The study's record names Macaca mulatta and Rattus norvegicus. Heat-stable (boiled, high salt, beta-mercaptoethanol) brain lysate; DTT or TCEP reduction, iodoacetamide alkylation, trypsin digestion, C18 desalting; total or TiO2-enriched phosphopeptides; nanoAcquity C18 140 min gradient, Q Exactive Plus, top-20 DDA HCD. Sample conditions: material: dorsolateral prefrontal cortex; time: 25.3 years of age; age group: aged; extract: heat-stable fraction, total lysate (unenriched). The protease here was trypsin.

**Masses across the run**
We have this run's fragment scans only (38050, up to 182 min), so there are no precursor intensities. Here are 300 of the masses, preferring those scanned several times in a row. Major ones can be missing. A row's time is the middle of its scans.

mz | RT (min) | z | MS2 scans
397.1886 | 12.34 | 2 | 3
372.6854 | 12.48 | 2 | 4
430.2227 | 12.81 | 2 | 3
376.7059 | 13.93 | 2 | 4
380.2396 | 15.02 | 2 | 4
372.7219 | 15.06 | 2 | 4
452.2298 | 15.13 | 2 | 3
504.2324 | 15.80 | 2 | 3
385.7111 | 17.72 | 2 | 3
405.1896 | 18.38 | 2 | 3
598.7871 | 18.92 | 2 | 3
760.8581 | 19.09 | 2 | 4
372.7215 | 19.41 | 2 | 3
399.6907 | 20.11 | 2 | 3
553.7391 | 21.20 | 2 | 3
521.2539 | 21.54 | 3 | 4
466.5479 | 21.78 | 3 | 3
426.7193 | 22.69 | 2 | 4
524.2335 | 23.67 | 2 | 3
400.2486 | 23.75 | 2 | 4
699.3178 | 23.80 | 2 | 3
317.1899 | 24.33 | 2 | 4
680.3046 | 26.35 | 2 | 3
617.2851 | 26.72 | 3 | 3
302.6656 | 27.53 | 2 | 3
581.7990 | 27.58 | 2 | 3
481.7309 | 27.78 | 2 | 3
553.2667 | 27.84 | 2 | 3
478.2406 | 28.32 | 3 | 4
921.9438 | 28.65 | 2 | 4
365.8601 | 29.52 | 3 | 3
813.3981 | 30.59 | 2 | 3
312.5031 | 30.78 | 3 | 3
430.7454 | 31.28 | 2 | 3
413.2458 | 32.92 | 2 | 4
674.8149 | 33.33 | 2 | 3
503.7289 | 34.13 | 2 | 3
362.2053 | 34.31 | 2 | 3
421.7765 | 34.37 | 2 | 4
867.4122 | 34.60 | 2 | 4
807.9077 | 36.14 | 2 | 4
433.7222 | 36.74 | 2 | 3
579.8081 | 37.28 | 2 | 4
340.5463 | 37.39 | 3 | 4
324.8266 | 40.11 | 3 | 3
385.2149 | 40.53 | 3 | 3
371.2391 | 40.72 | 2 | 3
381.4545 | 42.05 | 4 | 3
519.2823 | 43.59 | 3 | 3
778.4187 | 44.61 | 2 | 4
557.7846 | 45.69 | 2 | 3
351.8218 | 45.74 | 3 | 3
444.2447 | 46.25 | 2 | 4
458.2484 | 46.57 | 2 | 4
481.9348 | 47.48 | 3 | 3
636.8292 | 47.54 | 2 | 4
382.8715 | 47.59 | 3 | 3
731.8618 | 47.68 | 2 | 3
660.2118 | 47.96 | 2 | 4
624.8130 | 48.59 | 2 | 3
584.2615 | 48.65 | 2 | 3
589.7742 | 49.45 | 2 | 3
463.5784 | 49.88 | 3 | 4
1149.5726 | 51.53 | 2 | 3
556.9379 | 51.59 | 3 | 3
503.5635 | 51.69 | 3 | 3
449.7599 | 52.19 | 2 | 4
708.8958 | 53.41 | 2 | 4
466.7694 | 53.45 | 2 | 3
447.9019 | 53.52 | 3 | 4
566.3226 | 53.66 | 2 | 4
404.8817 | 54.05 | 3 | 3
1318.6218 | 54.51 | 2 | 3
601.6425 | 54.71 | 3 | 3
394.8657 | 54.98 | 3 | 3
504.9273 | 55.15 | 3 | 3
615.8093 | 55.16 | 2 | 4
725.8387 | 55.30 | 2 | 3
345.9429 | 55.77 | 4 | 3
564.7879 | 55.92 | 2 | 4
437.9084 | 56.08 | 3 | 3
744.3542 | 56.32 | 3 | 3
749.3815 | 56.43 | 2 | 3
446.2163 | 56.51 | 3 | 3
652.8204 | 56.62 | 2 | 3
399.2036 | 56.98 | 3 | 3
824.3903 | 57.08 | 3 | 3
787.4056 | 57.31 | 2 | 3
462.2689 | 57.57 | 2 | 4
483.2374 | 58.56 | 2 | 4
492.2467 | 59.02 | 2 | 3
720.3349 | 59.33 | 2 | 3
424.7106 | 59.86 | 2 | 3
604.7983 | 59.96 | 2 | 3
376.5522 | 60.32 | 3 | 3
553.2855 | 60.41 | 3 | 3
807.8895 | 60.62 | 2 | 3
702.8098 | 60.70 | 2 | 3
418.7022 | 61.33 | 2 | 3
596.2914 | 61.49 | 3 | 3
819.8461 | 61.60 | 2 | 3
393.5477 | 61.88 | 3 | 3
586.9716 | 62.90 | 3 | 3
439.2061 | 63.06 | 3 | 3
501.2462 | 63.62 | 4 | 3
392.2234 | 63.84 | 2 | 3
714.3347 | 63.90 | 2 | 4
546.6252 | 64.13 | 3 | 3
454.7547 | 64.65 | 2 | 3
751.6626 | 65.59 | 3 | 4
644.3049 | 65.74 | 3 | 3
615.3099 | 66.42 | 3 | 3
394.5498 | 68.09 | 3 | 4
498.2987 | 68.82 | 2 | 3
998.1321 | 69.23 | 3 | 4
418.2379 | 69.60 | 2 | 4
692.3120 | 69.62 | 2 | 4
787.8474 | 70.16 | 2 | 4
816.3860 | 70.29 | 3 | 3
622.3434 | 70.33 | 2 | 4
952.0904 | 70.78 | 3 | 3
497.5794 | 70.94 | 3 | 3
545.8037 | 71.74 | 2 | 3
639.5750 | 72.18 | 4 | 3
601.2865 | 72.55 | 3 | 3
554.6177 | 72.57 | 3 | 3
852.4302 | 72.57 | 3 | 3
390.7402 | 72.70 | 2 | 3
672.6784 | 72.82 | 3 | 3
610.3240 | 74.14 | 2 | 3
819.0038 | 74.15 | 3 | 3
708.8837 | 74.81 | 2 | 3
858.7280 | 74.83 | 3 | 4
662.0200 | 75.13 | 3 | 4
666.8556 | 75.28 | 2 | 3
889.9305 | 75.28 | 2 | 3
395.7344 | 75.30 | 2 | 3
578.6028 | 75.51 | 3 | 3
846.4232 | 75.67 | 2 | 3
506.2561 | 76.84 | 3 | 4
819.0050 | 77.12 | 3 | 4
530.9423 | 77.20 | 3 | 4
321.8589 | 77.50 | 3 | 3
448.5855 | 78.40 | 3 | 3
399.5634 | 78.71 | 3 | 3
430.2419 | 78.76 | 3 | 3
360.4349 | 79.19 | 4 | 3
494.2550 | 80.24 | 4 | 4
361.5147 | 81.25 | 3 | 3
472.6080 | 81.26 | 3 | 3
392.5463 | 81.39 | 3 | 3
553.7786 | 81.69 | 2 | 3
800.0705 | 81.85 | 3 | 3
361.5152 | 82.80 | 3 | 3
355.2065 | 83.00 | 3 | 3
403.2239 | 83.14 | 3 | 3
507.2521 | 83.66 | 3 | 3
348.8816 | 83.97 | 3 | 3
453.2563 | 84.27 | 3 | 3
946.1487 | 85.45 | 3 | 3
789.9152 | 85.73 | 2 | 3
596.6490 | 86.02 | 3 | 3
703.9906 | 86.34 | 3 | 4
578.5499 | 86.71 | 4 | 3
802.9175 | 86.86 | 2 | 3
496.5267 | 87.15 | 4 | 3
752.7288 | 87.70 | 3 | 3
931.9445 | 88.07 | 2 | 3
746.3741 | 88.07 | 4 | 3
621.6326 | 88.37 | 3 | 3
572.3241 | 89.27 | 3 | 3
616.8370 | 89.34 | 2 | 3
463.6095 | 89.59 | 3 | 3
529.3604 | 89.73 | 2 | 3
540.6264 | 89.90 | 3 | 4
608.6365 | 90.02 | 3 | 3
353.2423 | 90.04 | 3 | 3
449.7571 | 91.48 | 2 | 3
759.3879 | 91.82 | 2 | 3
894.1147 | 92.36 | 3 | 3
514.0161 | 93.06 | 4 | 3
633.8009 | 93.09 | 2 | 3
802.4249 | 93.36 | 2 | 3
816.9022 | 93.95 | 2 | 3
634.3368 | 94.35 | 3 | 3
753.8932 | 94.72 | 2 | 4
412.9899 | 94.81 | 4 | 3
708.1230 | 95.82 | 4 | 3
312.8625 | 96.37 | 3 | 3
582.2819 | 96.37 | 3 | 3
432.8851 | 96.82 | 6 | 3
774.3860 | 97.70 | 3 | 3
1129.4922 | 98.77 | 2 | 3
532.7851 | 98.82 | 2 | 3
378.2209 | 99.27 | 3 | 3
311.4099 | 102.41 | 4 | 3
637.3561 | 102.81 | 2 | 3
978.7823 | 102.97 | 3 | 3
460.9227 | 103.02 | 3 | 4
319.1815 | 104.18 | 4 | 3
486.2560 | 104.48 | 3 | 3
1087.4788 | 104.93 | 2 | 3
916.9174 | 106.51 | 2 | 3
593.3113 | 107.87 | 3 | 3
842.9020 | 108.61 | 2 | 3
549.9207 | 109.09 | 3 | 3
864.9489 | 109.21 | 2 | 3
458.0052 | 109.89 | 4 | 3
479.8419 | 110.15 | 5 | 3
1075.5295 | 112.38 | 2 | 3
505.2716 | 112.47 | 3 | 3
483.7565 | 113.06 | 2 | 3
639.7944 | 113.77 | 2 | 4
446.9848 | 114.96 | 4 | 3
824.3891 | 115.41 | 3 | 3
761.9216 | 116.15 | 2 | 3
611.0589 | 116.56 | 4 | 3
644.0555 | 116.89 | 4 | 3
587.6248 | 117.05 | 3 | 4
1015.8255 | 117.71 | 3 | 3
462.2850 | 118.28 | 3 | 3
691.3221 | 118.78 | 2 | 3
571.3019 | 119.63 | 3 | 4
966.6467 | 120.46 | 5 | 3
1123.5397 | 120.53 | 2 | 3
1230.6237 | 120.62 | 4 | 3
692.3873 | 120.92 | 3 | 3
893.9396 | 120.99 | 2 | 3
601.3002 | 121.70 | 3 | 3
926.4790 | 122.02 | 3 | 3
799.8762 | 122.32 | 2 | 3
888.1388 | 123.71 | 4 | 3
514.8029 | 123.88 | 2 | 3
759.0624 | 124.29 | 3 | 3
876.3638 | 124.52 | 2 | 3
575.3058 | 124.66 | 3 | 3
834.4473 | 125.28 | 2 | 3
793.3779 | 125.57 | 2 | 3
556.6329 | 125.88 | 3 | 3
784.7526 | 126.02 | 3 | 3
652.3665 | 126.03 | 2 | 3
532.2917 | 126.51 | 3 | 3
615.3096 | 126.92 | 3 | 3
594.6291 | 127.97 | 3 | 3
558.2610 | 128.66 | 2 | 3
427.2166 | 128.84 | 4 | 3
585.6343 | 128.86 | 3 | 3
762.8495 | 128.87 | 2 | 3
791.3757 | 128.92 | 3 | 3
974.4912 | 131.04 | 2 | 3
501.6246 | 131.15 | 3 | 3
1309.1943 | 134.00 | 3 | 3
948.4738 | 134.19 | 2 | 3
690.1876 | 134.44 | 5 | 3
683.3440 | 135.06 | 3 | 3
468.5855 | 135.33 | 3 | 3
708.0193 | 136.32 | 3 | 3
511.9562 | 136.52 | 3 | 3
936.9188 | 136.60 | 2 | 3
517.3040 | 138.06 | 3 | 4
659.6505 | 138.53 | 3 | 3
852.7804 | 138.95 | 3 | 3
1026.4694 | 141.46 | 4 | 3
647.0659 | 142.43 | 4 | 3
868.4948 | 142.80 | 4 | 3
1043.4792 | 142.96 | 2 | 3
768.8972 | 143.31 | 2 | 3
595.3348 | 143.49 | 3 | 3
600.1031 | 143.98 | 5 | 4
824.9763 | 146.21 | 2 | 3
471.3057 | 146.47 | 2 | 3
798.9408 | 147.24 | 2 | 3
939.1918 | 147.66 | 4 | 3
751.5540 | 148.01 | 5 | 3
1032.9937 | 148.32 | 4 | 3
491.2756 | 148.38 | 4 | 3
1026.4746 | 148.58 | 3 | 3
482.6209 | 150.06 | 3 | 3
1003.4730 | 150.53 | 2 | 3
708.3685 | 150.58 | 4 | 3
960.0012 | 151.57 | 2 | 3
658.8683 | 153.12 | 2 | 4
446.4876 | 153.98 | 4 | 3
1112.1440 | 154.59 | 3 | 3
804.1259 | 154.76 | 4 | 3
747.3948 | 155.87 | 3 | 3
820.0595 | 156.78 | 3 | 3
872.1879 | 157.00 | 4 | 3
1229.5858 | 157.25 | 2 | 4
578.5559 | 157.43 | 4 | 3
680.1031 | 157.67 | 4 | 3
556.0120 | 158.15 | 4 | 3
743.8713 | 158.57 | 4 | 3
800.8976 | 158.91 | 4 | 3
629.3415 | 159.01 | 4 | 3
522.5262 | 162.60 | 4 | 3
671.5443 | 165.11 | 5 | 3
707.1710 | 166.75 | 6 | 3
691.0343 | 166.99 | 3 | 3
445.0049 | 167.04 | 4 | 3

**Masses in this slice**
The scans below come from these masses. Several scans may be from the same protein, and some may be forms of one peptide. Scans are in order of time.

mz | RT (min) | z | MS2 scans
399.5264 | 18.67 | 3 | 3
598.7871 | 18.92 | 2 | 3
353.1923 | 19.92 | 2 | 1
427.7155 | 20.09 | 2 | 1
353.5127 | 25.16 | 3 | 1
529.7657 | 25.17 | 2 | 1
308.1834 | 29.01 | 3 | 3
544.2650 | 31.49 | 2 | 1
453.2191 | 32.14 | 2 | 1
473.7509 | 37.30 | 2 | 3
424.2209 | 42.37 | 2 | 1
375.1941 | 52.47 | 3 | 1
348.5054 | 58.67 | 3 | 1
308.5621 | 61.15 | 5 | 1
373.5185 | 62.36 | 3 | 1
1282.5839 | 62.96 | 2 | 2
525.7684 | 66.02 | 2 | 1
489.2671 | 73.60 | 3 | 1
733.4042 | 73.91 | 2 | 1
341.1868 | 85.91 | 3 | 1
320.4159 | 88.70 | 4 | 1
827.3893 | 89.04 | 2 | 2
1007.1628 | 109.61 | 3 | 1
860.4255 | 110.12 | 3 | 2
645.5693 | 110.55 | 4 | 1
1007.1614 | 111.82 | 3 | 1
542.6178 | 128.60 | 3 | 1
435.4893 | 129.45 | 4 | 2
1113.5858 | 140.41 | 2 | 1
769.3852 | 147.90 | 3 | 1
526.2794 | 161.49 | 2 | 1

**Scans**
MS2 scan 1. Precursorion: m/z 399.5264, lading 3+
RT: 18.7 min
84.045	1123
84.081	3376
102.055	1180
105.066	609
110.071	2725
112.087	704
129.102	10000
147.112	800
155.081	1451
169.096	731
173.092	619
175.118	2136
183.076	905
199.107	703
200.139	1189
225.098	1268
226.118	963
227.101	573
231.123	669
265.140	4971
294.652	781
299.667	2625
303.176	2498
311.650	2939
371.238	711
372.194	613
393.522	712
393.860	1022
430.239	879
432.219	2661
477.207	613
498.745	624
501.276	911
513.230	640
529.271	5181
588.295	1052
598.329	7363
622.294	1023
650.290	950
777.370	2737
First choice: EADKSHPEQR [secure]
Interpreted peaks: imm E-H2O at 84.045, imm K-NH3 at 84.081, a1+ at 102.055, imm H at 110.071, imm R-NH3 at 112.087, a2+ at 173.092, y1+ at 175.118, b2-H2O+ at 183.076, y4++ at 265.140, y2+ at 303.176, p-H2O+++ at 393.522, p-H2O+++ isotope at 393.860, y3+ at 432.219, y8++ at 498.745, b5-H2O+ at 513.230, y4+ at 529.271, b6-H2O+ at 650.290

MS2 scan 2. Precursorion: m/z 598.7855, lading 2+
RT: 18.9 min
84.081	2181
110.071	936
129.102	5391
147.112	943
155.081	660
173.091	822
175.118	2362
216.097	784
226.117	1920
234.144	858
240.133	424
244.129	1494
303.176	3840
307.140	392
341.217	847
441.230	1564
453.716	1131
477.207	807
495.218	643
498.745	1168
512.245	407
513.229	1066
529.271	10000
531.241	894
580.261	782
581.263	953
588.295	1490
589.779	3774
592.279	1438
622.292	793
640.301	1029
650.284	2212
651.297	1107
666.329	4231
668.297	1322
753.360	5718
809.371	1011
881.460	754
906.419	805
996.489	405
The same neutral mass as scan 1, at another charge and at about the same time. The peaks in common include scan 1's y1+, y2+, y4+ and y8++.
First choice: EADKSHPEQR [secure]
Interpreted peaks: imm K-NH3 at 84.081, imm H at 110.071, a2+ at 173.091, y1+ at 175.118, internal DK at 244.129, y2+ at 303.176, y7++ at 441.230, y8++ at 498.745, y4-NH3+ at 512.245, b5-H2O+ at 513.229, y4+ at 529.271, b5+ at 531.241, p-H2O++ at 589.779, a6+ at 640.301, b6-H2O+ at 650.284, y5+ at 666.329, b6+ at 668.297, y6+ at 753.360, y7+ at 881.460, y8+ at 996.489

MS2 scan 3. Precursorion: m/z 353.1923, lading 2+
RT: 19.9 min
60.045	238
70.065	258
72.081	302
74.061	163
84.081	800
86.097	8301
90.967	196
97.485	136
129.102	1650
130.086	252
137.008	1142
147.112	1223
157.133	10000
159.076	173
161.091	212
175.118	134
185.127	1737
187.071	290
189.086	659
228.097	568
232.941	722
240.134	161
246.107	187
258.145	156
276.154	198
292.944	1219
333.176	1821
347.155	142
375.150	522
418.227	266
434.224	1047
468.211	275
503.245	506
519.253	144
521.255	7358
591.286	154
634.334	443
First choice: ALSTGEK [probable]
Interpreted peaks: imm S at 60.045, imm T at 74.061, imm K-NH3 at 84.081, imm L/I at 86.097, y1-H2O+ at 129.102, y1-NH3+ at 130.086, y1+ at 147.112, a2+ at 157.133, internal TG at 159.076, internal ST-CO at 161.091, b2+ at 185.127, internal GE at 187.071, internal ST at 189.086, internal STG-H2O at 228.097, internal STG at 246.107, y2-H2O+ at 258.145, y2+ at 276.154, y3+ at 333.176, internal STGE at 375.150, y4+ at 434.224, y5-H2O+ at 503.245, y5+ at 521.255, y6+ at 634.334

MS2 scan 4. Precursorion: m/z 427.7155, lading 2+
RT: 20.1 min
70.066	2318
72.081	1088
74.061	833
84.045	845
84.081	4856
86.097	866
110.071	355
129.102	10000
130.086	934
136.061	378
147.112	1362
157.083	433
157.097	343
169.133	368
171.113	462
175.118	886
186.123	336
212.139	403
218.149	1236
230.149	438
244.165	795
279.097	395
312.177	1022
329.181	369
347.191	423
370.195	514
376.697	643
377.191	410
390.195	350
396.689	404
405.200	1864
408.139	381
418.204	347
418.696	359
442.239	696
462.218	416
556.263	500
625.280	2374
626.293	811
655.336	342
First choice: TKYN(+0.98)EAK [secure]
Interpreted peaks: a1+ at 74.061, imm E-H2O at 84.045, imm K-NH3 at 84.081, y1-H2O+ at 129.102, y1-NH3+ at 130.086, y1+ at 147.112, b2-H2O+ at 212.139, y2+ at 218.149, b2+ at 230.149, y3-H2O+ at 329.181, y3+ at 347.191, y6++ at 377.191, internal YN(+0.98)E at 408.139, y4+ at 462.218, y5+ at 625.280

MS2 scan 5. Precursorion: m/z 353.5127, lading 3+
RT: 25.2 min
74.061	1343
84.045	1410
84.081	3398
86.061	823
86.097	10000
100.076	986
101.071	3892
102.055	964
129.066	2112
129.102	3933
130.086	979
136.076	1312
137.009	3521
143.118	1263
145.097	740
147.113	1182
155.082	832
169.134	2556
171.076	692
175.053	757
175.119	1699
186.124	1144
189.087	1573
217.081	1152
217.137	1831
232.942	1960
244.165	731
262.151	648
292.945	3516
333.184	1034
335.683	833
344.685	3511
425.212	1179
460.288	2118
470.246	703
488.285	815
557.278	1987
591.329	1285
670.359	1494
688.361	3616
First choice: ATSELSHSAR [secure]
Interpreted peaks: imm T at 74.061, imm E-H2O at 84.045, imm L/I at 86.097, imm E at 102.055, a2+ at 145.097, b2-H2O+ at 155.082, y1+ at 175.119, y3+ at 333.184, y6++ at 335.683, internal LSHS at 425.212, y4+ at 470.246, y5+ at 557.278, y6+ at 670.359

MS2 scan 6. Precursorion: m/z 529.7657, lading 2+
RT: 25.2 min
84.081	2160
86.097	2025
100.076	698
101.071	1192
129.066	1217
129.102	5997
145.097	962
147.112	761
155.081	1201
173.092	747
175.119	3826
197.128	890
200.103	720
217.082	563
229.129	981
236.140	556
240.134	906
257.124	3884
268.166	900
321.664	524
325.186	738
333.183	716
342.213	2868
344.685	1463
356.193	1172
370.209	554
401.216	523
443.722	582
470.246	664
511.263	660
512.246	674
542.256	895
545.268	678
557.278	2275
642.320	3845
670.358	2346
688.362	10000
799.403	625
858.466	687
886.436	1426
Same neutral mass as scan 5, at another charge and at about the same time. Shared peaks include scan 5's y1+, y4+, y5+ and y6+.
First choice: ATSELSHSAR [secure]
Interpreted peaks: imm L/I at 86.097, a2+ at 145.097, b2-H2O+ at 155.081, b2+ at 173.092, y1+ at 175.119, y2-NH3+ at 229.129, y8++ at 443.722, y4+ at 470.246, y5+ at 557.278, y6+ at 670.358, y7+ at 799.403, y8+ at 886.436

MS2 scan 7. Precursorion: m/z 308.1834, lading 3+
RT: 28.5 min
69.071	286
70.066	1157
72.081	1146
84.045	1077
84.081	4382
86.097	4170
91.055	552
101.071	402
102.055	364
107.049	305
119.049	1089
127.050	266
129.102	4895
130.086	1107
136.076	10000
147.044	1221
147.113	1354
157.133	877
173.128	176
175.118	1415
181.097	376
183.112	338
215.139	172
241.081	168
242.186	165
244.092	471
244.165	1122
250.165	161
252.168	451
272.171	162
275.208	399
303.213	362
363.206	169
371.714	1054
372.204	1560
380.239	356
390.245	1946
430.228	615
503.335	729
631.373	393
First choice: YKDQIKK [probable]
Interpreted peaks: imm Q-NH3 at 84.045, imm K-NH3 at 84.081, imm L/I at 86.097, imm Q at 101.071, y1-H2O+ at 129.102, y1-NH3+ at 130.086, imm Y at 136.076, y1+ at 147.113, y4-NH3++ at 250.165, y2+ at 275.208, y6++ at 380.239, y5+ at 631.373

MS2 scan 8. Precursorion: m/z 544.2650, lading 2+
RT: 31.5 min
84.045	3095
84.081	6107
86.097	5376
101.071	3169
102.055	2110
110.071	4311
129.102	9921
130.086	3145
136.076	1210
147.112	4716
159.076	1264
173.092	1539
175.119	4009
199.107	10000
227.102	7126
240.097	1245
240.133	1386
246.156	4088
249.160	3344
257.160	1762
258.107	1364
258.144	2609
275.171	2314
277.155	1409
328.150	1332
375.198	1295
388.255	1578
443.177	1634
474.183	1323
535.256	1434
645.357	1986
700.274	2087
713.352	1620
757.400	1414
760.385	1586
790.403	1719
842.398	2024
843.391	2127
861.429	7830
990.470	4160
First choice: PETDEQLQK [secure]
Interpreted peaks: imm E-H2O at 84.045, imm K-NH3 at 84.081, imm L/I at 86.097, imm Q at 101.071, imm E at 102.055, y1-H2O+ at 129.102, y1-NH3+ at 130.086, y1+ at 147.112, a2+ at 199.107, b2+ at 227.102, internal EQ-H2O at 240.097, y2-H2O+ at 257.160, internal EQ at 258.107, y2-NH3+ at 258.144, y2+ at 275.171, b3+ at 328.150, y3+ at 388.255, b4+ at 443.177, internal TDEQ at 474.183, p-H2O++ at 535.256, y5+ at 645.357, b6+ at 700.274, y6+ at 760.385, y7+ at 861.429, y8+ at 990.470

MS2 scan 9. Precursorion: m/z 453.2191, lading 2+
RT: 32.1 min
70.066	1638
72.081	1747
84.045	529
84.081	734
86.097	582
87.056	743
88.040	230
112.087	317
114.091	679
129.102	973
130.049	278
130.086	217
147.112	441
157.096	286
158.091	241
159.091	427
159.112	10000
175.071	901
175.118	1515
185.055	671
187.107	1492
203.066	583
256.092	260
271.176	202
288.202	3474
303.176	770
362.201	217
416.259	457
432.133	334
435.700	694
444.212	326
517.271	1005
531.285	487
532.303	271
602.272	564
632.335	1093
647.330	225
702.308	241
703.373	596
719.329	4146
First choice: DSATN(+0.98)QIR [probable]
Interpreted peaks: imm Q-NH3 at 84.045, imm L/I at 86.097, a1+ at 88.040, imm R-NH3 at 112.087, y1-NH3+ at 158.091, a2+ at 175.071, y1+ at 175.118, b2-H2O+ at 185.055, b2+ at 203.066, b3-H2O+ at 256.092, y2-NH3+ at 271.176, y2+ at 288.202, y3+ at 416.259, p-H2O++ at 444.212, y4+ at 531.285, y5+ at 632.335, y6+ at 703.373

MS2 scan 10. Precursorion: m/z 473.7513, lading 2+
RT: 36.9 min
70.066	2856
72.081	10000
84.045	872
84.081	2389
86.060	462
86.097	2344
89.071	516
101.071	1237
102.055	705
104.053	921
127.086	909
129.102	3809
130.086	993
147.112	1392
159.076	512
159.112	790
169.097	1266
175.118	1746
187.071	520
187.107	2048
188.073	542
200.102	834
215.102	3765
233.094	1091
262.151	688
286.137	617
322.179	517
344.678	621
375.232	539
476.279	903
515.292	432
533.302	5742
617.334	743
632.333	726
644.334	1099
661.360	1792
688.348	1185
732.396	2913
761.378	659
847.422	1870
First choice: VDAQGTLSR [secure]
Interpreted peaks: imm V at 72.081, imm Q-NH3 at 84.045, imm L/I at 86.097, imm Q at 101.071, internal GT at 159.076, y1+ at 175.118, internal DA at 187.071, a2+ at 187.107, internal AQ at 200.102, b2+ at 215.102, y2+ at 262.151, b3+ at 286.137, y6-H2O++ at 322.179, y3+ at 375.232, y4+ at 476.279, y5-H2O+ at 515.292, y5+ at 533.302, y6-NH3+ at 644.334, y6+ at 661.360, y7+ at 732.396, y8+ at 847.422

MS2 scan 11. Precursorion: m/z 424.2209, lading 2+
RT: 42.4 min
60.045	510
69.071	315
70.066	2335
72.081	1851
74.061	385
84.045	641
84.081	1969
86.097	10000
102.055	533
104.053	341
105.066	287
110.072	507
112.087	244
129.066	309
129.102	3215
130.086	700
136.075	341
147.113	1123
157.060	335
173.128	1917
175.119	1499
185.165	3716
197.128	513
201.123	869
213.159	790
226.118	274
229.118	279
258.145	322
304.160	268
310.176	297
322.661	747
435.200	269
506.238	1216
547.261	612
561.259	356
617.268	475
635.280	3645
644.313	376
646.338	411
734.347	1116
First choice: IVEAMER [secure]
Interpreted peaks: imm V at 72.081, imm E-H2O at 84.045, imm L/I at 86.097, imm E at 102.055, imm M at 104.053, imm R-NH3 at 112.087, y1+ at 175.119, a2+ at 185.165, internal VE-CO at 201.123, b2+ at 213.159, internal VE at 229.118, y2+ at 304.160, y3+ at 435.200, y4+ at 506.238, y5-H2O+ at 617.268, y5+ at 635.280, y6+ at 734.347

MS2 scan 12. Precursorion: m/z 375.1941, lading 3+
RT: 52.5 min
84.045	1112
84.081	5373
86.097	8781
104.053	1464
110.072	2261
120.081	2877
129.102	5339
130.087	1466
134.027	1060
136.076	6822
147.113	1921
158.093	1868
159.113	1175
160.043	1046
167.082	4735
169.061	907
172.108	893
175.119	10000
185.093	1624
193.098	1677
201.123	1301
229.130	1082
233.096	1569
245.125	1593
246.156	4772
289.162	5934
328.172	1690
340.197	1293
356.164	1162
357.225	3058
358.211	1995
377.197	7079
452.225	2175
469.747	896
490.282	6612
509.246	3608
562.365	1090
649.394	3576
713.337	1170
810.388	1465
First choice: GQKPGFGYGGR [secure]
Interpreted peaks: imm Q-NH3 at 84.045, imm K-NH3 at 84.081, imm F at 120.081, imm Y at 136.076, a2+ at 158.093, b2-NH3+ at 169.061, y1+ at 175.119, y3+ at 289.162, y4+ at 452.225, y9++ at 469.747, y5+ at 509.246, y7+ at 713.337, y8+ at 810.388

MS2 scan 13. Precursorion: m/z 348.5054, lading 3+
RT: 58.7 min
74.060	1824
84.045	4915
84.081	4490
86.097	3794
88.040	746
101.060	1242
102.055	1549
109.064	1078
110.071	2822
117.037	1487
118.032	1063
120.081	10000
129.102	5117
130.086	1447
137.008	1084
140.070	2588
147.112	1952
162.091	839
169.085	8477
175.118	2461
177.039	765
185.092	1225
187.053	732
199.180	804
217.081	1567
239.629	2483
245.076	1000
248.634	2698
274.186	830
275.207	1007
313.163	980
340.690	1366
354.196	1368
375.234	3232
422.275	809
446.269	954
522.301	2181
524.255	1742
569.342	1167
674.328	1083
First choice: ETDEFFKK [secure]
Interpreted peaks: y1++ at 74.060, imm E-H2O at 84.045, imm K-NH3 at 84.081, imm D at 88.040, a1+ at 102.055, imm F at 120.081, y1-H2O+ at 129.102, y1-NH3+ at 130.086, y1+ at 147.112, y2+ at 275.207, y5-H2O++ at 340.690, y3+ at 422.275, y4+ at 569.342

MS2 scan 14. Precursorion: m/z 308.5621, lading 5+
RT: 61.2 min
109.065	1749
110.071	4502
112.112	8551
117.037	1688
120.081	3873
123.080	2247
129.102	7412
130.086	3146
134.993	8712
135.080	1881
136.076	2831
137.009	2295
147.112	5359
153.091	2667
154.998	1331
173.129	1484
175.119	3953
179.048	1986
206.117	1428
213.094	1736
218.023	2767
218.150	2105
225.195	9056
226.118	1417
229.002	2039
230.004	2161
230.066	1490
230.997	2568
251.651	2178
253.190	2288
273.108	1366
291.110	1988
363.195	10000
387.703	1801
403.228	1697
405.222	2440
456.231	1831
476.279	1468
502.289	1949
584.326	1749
First choice: TAHYGSLPQKSHGR [probable]
Interpreted peaks: imm H at 110.071, imm Y at 136.076, y1+ at 175.119, y7++ at 405.222, y4+ at 456.231, y5+ at 584.326

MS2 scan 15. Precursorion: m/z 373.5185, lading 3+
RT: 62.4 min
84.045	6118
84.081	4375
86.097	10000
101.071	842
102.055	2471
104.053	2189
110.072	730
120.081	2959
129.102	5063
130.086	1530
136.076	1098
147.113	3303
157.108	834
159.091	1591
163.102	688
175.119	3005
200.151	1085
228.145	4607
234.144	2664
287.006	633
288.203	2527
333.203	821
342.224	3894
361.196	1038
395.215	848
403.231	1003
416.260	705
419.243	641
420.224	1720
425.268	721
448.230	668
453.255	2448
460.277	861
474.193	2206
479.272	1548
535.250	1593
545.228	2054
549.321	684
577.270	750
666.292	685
First choice: RAPQMDWSK [secure]
Interpreted peaks: imm Q-NH3 at 84.045, imm K-NH3 at 84.081, imm Q at 101.071, imm M at 104.053, y1-H2O+ at 129.102, y1-NH3+ at 130.086, y1+ at 147.113, imm W at 159.091, b3++ at 163.102, a2+ at 200.151, b2+ at 228.145, y2+ at 234.144, y3+ at 420.224, b4+ at 453.255, y4+ at 535.250, y5+ at 666.292

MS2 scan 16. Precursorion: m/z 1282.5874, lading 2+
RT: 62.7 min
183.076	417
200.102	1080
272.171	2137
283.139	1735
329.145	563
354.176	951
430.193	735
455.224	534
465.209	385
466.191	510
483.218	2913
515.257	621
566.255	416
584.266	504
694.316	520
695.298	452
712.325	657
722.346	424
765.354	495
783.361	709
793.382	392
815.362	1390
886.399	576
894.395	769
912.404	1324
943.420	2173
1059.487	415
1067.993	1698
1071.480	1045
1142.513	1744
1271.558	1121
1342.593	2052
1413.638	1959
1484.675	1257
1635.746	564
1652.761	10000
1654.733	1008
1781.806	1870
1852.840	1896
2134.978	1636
First choice: AQETPGQAEPAAAAEAQGAGNENEPR [secure]
Interpreted peaks: b2-NH3+ at 183.076, b2+ at 200.102, y2+ at 272.171, internal PGQ at 283.139, b3+ at 329.145, internal PGQA at 354.176, b4+ at 430.193, internal PGQAE at 483.218, y4+ at 515.257, b6-H2O+ at 566.255, b6+ at 584.266, b7-H2O+ at 694.316, b7-NH3+ at 695.298, b7+ at 712.325, b8-H2O+ at 765.354, b8+ at 783.361, y7+ at 815.362, y8+ at 886.399, b9-H2O+ at 894.395, b9+ at 912.404, y9+ at 943.420, y22++ at 1067.993, y10+ at 1071.480, y11+ at 1142.513, y12+ at 1271.558, y13+ at 1342.593, y14+ at 1413.638, y15+ at 1484.675, y17-NH3+ at 1635.746, y17+ at 1652.761, y18+ at 1781.806, y19+ at 1852.840, y22+ at 2134.978

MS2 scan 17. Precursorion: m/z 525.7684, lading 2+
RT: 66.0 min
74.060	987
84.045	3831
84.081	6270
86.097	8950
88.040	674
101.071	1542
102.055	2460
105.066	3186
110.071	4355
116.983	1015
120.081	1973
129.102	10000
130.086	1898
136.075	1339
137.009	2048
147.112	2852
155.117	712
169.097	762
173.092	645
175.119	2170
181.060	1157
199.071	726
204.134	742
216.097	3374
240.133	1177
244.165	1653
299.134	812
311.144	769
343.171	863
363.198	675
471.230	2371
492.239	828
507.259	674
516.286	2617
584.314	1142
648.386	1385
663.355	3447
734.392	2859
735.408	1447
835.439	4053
First choice: SQTAFGNIGR [secure]
Interpreted peaks: imm T at 74.060, imm Q-NH3 at 84.045, imm L/I at 86.097, imm Q at 101.071, imm F at 120.081, y1+ at 175.119, b2-NH3+ at 199.071, b2+ at 216.097, b3-H2O+ at 299.134, y5+ at 516.286, y6+ at 663.355, y7+ at 734.392, y8+ at 835.439

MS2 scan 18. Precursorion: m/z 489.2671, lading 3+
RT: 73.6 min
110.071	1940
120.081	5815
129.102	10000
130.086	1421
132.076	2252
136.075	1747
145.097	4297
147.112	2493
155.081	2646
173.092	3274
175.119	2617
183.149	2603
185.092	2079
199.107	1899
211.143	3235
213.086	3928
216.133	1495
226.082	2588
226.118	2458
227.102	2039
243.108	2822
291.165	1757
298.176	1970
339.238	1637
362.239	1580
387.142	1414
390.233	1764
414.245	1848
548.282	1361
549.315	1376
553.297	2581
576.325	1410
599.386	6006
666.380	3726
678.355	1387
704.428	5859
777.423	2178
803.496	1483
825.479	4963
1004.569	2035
First choice: ATAAFSNVGTAISKK [probable]
Interpreted peaks: imm F at 120.081, y1-H2O+ at 129.102, y1-NH3+ at 130.086, a2+ at 145.097, y1+ at 147.112, b2-H2O+ at 155.081, b2+ at 173.092, a3+ at 216.133, b3-H2O+ at 226.118, y3+ at 362.239, y11++ at 576.325, y7+ at 704.428, y8+ at 803.496, y10+ at 1004.569

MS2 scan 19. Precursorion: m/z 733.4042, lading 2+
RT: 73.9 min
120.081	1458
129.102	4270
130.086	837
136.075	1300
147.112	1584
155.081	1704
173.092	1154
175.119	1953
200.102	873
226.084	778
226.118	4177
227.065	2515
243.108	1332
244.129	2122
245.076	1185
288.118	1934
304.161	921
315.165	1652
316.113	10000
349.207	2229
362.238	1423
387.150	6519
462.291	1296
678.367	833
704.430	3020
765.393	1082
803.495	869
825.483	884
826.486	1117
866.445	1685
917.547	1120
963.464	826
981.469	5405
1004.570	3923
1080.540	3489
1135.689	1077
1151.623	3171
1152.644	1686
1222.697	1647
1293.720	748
Same neutral mass as scan 18, in a different charge state and at about the same time. The peaks in common include scan 18's b2+, y1+, y3+, y7+, y8+ and y10+.
First choice: ATAAFSNVGTAISKK [secure]
Interpreted peaks: imm F at 120.081, y1-H2O+ at 129.102, y1-NH3+ at 130.086, y1+ at 147.112, b2-H2O+ at 155.081, b2+ at 173.092, b3-H2O+ at 226.118, b3+ at 244.129, b4+ at 315.165, y3+ at 362.238, y7+ at 704.430, y8+ at 803.495, y9+ at 917.547, y10+ at 1004.570, y13+ at 1293.720

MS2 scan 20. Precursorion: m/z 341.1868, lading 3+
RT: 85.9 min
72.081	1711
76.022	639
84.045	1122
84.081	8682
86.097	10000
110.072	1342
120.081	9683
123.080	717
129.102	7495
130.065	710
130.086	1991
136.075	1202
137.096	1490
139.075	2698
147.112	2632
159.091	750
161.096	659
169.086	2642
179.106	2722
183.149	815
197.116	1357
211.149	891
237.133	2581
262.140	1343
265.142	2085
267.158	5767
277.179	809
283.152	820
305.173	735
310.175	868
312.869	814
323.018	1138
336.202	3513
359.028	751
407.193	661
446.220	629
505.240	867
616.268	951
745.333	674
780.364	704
First choice: LKFQGWDK [secure]
Interpreted peaks: imm Q-NH3 at 84.045, imm K-NH3 at 84.081, imm L/I at 86.097, imm F at 120.081, y1-H2O+ at 129.102, y1-NH3+ at 130.086, y1+ at 147.112, imm W at 159.091, y2+ at 262.140, y7-NH3++ at 446.220, y4+ at 505.240, y5-NH3+ at 616.268, y6+ at 780.364

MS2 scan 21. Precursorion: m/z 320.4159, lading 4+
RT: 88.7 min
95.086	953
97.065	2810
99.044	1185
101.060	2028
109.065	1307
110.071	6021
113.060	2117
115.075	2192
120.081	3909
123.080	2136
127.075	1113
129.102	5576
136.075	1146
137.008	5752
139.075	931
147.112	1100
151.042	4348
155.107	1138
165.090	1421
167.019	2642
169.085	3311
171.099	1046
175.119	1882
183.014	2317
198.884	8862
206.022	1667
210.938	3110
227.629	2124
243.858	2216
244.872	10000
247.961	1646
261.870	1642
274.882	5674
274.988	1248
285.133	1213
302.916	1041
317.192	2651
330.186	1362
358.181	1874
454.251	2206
First choice: RGSGKDSHHAAR [probable]
Interpreted peaks: imm H at 110.071, y1+ at 175.119, y4++ at 227.629, y3+ at 317.192, a4+ at 330.186, b4+ at 358.181, y4+ at 454.251

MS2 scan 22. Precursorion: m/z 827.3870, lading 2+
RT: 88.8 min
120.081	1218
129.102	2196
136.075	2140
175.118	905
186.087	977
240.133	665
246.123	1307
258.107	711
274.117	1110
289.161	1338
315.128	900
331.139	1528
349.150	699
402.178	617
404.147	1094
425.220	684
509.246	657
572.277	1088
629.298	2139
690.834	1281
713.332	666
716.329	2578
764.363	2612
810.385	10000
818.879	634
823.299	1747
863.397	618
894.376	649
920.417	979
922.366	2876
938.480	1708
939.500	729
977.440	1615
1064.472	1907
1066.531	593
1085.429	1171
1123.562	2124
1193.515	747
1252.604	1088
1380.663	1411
Relative to scan 12, the neutral mass is about 530.20 Da heavier. Shared peaks include that scan's y1+, y3+, y5+, y7+ and y8+.
First choice: SWGAEGQKPGFGYGGR [secure]
Interpreted peaks: imm F at 120.081, imm Y at 136.075, y1+ at 175.118, internal GQ at 186.087, a2+ at 246.123, internal GAE at 258.107, b2+ at 274.117, y3+ at 289.161, internal EGQ at 315.128, b3+ at 331.139, b4+ at 402.178, y5+ at 509.246, y14++ at 690.834, y7+ at 713.332, y8+ at 810.385, p-NH3++ at 818.879, y9+ at 938.480, y10+ at 1066.531, y11+ at 1123.562, y12+ at 1252.604, y14+ at 1380.663

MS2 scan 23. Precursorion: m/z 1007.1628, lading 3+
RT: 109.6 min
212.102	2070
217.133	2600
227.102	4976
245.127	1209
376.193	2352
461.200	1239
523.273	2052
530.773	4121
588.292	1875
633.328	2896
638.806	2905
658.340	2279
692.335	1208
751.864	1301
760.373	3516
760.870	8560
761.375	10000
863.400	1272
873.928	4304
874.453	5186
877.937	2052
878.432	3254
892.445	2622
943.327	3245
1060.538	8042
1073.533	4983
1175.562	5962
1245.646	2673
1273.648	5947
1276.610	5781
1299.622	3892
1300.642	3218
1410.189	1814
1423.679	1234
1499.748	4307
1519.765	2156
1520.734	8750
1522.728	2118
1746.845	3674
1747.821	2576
First choice: VTPSQEHLNGPLPEPFTN(+0.98)GEIQKENSR [probable]
Interpreted peaks: internal PE at 227.102, y2-NH3+ at 245.127, y3+ at 376.193, internal PFTN(+0.98) at 461.200, y9++ at 530.773, y10++ at 588.292, y5+ at 633.328, y11++ at 638.806, internal PSQEHL at 692.335, y13-H2O++ at 751.864, y13++ at 760.870, y6+ at 761.375, y15++ at 873.928, b8-H2O+ at 874.453, b8+ at 892.445, y9+ at 1060.538, y10+ at 1175.562, b12+ at 1273.648, y11+ at 1276.610, y25++ at 1410.189, y12+ at 1423.679, b14+ at 1499.748, y13+ at 1520.734, y15+ at 1746.845

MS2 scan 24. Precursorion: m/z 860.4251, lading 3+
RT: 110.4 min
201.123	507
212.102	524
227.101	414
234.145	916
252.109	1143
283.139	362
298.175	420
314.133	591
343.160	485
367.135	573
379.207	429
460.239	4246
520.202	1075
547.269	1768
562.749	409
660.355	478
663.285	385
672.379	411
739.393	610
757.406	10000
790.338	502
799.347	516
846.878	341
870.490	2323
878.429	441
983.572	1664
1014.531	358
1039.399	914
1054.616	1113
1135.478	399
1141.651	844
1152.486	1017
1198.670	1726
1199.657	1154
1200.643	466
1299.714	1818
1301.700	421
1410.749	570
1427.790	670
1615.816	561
First choice: HNDGKEENDIQTGSALLPLSPESK [secure]
Interpreted peaks: internal LS at 201.123, internal PE at 227.101, y2+ at 234.145, b2+ at 252.109, internal PLS at 298.175, internal SPE at 314.133, internal NDI at 343.160, b3+ at 367.135, y7++ at 379.207, y4+ at 460.239, b9++ at 520.202, y5+ at 547.269, y6+ at 660.355, b6-H2O+ at 663.285, y7-H2O+ at 739.393, y7+ at 757.406, b15-NH3++ at 790.338, b16-NH3++ at 846.878, y8+ at 870.490, y9+ at 983.572, b9+ at 1039.399, y10+ at 1054.616, b10-NH3+ at 1135.478, y11+ at 1141.651, b10+ at 1152.486, y12+ at 1198.670, y13+ at 1299.714, y14-NH3+ at 1410.749, y14+ at 1427.790

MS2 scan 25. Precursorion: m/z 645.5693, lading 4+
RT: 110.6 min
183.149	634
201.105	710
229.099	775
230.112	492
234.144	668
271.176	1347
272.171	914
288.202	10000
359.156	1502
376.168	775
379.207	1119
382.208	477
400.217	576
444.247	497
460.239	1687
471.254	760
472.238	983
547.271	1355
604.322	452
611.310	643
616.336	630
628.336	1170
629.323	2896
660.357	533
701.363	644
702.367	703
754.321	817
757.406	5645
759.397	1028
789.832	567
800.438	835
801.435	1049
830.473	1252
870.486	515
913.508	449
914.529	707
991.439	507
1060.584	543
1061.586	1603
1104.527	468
The same neutral mass as scan 24, in a different charge state and at about the same time. Recurring here: scan 24's y2+, y4+, y5+, y6+, y7+, y7++ and y8+.
First choice: HNDGKEENDIQTGSALLPLSPESK [probable]
Interpreted peaks: y2+ at 234.144, y7++ at 379.207, internal IQTG at 400.217, y4+ at 460.239, y5+ at 547.271, y6+ at 660.357, b14-H2O++ at 754.321, y7+ at 757.406, b15-H2O++ at 789.832, y8+ at 870.486

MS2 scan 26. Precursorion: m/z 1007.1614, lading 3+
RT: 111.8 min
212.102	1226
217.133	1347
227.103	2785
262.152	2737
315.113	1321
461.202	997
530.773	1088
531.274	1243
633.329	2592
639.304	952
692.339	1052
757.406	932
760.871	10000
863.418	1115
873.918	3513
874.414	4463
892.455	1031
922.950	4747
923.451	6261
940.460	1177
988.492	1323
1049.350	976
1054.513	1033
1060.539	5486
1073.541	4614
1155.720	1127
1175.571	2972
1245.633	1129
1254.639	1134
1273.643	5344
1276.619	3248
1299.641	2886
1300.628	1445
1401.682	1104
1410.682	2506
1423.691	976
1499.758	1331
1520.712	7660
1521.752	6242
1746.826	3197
The same precursor as scan 23, but 2 min later. Recurring here: scan 23's y9++, y10+, y11+, y12+, y13+, y13++, y15+ and y15++.
First choice: VTPSQEHLNGPLPEPFTN(+0.98)GEIQKENSR [probable]
Interpreted peaks: internal PE at 227.103, y2+ at 262.152, internal PFTN(+0.98) at 461.202, y9++ at 530.773, y9++ isotope at 531.274, y5+ at 633.329, internal PSQEHL at 692.339, y13++ at 760.871, b16-H2O++ at 863.418, y15++ at 873.918, y15++ isotope at 874.414, b8+ at 892.455, b17++ at 922.950, b17++ isotope at 923.451, y25+++ at 940.460, b9-H2O+ at 988.492, y9+ at 1060.539, y10+ at 1175.571, b12+ at 1273.643, y11+ at 1276.619, y25-NH3++ at 1401.682, y12+ at 1423.691, b14+ at 1499.758, y13+ at 1520.712, y15+ at 1746.826

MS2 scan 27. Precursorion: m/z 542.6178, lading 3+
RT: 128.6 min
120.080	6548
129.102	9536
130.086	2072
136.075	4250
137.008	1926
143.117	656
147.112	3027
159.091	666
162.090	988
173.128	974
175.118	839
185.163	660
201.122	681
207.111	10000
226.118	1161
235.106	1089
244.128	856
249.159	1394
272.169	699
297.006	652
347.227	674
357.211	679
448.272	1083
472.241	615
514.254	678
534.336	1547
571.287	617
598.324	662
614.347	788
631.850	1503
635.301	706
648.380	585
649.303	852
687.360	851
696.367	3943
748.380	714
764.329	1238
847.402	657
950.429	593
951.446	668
First choice: SFEERVETTVTSLK [secure]
Interpreted peaks: imm F at 120.080, y1-H2O+ at 129.102, y1-NH3+ at 130.086, y1+ at 147.112, internal TV-CO at 173.128, internal TV at 201.122, a2+ at 207.111, b2+ at 235.106, y3+ at 347.227, y4+ at 448.272, y11++ at 631.850, y6+ at 648.380, y12-H2O++ at 687.360, y12++ at 696.367

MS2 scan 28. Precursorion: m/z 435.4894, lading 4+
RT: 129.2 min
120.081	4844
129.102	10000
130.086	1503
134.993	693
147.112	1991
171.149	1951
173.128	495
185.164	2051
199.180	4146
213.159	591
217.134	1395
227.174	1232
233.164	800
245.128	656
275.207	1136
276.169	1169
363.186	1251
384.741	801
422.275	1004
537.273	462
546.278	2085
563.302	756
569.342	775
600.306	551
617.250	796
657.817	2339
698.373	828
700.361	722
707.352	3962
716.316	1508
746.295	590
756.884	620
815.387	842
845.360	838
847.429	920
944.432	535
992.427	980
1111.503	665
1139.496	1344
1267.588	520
Relative to scan 13, the neutral mass is about 695.43 Da heavier. The peaks in common include scan 13's y1+, y2+, y3+ and y4+.
First choice: LLVVDRETDEFFKK [secure]
Interpreted peaks: imm F at 120.081, y1-H2O+ at 129.102, y1-NH3+ at 130.086, y1+ at 147.112, a2+ at 199.180, b2+ at 227.174, y2+ at 275.207, y3+ at 422.275, y4+ at 569.342, y9++ at 600.306, y10++ at 657.817, y11++ at 707.352, y12++ at 756.884

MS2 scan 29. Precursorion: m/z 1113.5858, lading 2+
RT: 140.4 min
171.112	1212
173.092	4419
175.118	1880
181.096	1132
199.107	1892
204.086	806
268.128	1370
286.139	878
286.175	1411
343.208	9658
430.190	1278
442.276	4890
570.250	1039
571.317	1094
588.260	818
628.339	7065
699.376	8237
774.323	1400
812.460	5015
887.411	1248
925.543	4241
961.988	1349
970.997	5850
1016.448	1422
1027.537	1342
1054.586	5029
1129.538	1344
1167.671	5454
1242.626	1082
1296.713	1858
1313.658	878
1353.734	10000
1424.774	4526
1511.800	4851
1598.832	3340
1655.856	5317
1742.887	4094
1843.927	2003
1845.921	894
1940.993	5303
First choice: TALPTSGSSAGELELLAGEVPAR [secure]
Interpreted peaks: internal PT-CO at 171.112, b2+ at 173.092, y1+ at 175.118, internal PT-H2O at 181.096, internal PT at 199.107, internal PTS-H2O at 268.128, internal PTS at 286.139, b3+ at 286.175, y3+ at 343.208, internal PTSGS at 430.190, y4+ at 442.276, y7+ at 699.376, y8+ at 812.460, y9+ at 925.543, y20-H2O++ at 961.988, y20++ at 970.997, y21++ at 1027.537, y10+ at 1054.586, y11+ at 1167.671, y12+ at 1296.713, y13+ at 1353.734, y14+ at 1424.774, y15+ at 1511.800, b17+ at 1598.832, b18+ at 1655.856, y18+ at 1742.887, y19+ at 1843.927, y20+ at 1940.993

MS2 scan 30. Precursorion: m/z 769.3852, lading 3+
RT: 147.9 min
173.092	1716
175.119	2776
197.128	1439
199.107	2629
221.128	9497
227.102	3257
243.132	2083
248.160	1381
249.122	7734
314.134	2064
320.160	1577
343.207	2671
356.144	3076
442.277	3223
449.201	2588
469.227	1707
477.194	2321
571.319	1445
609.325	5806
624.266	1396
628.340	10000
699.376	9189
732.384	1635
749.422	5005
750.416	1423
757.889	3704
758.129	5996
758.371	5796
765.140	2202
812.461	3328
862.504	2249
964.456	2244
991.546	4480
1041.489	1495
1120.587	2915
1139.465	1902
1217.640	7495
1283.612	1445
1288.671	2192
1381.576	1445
First choice: TALPTSGSS(+79.97)AGELELLAGEVPAR [outside chance]; alternatively TALPTS(+79.97)GSSAGELELLAGEVPAR [outside chance]; alternatively TALPTSGS(+79.97)SAGELELLAGEVPAR [outside chance]; alternatively TALPT(+79.97)SGSSAGELELLAGEVPAR [outside chance]
Interpreted peaks under the best match: b2+ at 173.092, y1+ at 175.119, y3+ at 343.207, y4+ at 442.277, b6+ at 571.319, b7+ at 628.340, y7+ at 699.376, y8+ at 812.461, b12-H3PO4+ at 1041.489, b12+ at 1139.465, b14-H3PO4+ at 1283.612, b14+ at 1381.576
Looks chimeric with: TFAPEEISAMVLTK (2+, m/z 768.90): y2+ at 248.160, b2+ at 249.122, b3+ at 320.160, y7+ at 749.422, y8+ at 862.504, y9+ at 991.546, y10+ at 1120.587, y11+ at 1217.640

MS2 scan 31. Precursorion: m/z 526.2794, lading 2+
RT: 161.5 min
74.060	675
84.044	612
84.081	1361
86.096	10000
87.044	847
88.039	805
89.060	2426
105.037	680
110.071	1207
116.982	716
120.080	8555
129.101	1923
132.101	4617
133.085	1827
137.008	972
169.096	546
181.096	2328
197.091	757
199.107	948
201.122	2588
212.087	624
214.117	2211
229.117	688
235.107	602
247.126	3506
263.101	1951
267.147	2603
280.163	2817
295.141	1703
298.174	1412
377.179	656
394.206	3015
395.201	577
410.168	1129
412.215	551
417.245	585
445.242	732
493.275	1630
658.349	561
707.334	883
First choice: VNPTVFFDI [secure]
Interpreted peaks: imm T at 74.060, imm L/I at 86.096, imm D at 88.039, imm F at 120.080, y1+ at 132.101, internal PT-H2O at 181.096, b2-NH3+ at 197.091, internal PT at 199.107, internal TV at 201.122, b2+ at 214.117, y2-H2O+ at 229.117, internal FD-CO at 235.107, y2+ at 247.126, internal FD at 263.101, internal FF-CO at 267.147, internal PTV-H2O at 280.163, internal FF at 295.141, internal PTV at 298.174, b4-H2O+ at 394.206, internal FFD at 410.168, b4+ at 412.215, internal PTVF at 445.242, b5-H2O+ at 493.275, b6+ at 658.349, internal PTVFFD at 707.334

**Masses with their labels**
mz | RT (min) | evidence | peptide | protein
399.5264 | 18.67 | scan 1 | EADKSHPEQR | NHERF1
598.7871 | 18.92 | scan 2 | EADKSHPEQR | NHERF1
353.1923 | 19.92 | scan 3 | ALSTGEK | PPIA
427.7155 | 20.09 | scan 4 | TKYN(+0.98)EAK | PTPRZ1
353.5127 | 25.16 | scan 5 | ATSELSHSAR | PTPRZ1
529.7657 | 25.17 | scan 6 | ATSELSHSAR | PTPRZ1
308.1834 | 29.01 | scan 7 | YKDQIKK | Chmp5
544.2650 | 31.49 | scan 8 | PETDEQLQK | NHERF1
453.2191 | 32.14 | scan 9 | DSATN(+0.98)QIR | PTPRZ1
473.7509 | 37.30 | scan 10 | VDAQGTLSR | Myelin basic protein (A0A8J8YSG1)
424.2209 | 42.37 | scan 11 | IVEAMER | PPIA
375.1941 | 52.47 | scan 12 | GQKPGFGYGGR | Myelin basic protein (A0A8J8YSG1)
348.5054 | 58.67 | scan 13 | ETDEFFKK | NHERF1
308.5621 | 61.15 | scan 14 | TAHYGSLPQKSHGR | Myelin basic protein (A0A8J8YSG1)
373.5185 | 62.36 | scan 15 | RAPQMDWSK | NHERF1
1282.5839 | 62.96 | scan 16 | AQETPGQAEPAAAAEAQGAGNENEPR | NHERF1
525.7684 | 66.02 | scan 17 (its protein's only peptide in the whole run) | SQTAFGNIGR | MTIF3 (rests on one peptide)
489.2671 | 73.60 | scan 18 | ATAAFSNVGTAISKK | TPD52L1
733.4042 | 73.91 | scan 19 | ATAAFSNVGTAISKK | TPD52L1
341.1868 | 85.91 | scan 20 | LKFQGWDK | PTPRZ1
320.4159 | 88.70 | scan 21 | RGSGKDSHHAAR | Myelin basic protein (A0A8J8YSG1)
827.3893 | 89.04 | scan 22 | SWGAEGQKPGFGYGGR | Myelin basic protein (A0A8J8YSG1)
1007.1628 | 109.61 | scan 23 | VTPSQEHLNGPLPEPFTN(+0.98)GEIQKENSR | NHERF1
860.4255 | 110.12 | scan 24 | HNDGKEENDIQTGSALLPLSPESK | PTPRZ1
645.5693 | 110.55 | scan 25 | HNDGKEENDIQTGSALLPLSPESK | PTPRZ1
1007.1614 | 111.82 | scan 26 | VTPSQEHLNGPLPEPFTN(+0.98)GEIQKENSR | NHERF1
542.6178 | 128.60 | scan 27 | SFEERVETTVTSLK | TPD52L1
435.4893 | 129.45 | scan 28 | LLVVDRETDEFFKK | NHERF1
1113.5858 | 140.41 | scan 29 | TALPTSGSSAGELELLAGEVPAR | EPN1
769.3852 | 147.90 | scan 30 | TALPTSGSS(+79.97)AGELELLAGEVPAR (site uncertain) | EPN1
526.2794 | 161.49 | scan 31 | VNPTVFFDI | PPIA

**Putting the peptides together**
- Scans 1, 2, 8, 13, 15, 16, 23, 26 and 28: 7 peptides of Na(+)/H(+) exchange regulatory cofactor NHE-RF1 (NHERF1, F6TPX1). These scans cover residues 93-101, 113-148, 257-270, 273-299 and 371-379 of its 387 residues.
- Scans 3, 11 and 31: 3 peptides of Peptidyl-prolyl cis-trans isomerase A (PPIA, P62940). These scans cover residues 2-10, 38-44 and 138-144 of its 165 residues.
- Scans 4, 5, 6, 9, 20, 24 and 25: 5 peptides of Receptor-type tyrosine-protein phosphatase zeta (PTPRZ1, F7DJJ9). These scans cover residues 80-87, 448-455, 472-478, 1401-1410 and 1519-1542 of its 2319 residues.
- Scans 10, 12, 14, 21 and 22: 5 peptides of Myelin basic protein (EGK_09789, A0A8J8YSG1). These scans cover residues 188-213, 249-264 and 278-286 of its 304 residues.
- Scans 18, 19 and 27: 2 peptides of TPD52 like 1 (TPD52L1, A0A5F8APT0). These scans cover residues 110-124 and 154-167 of its 209 residues.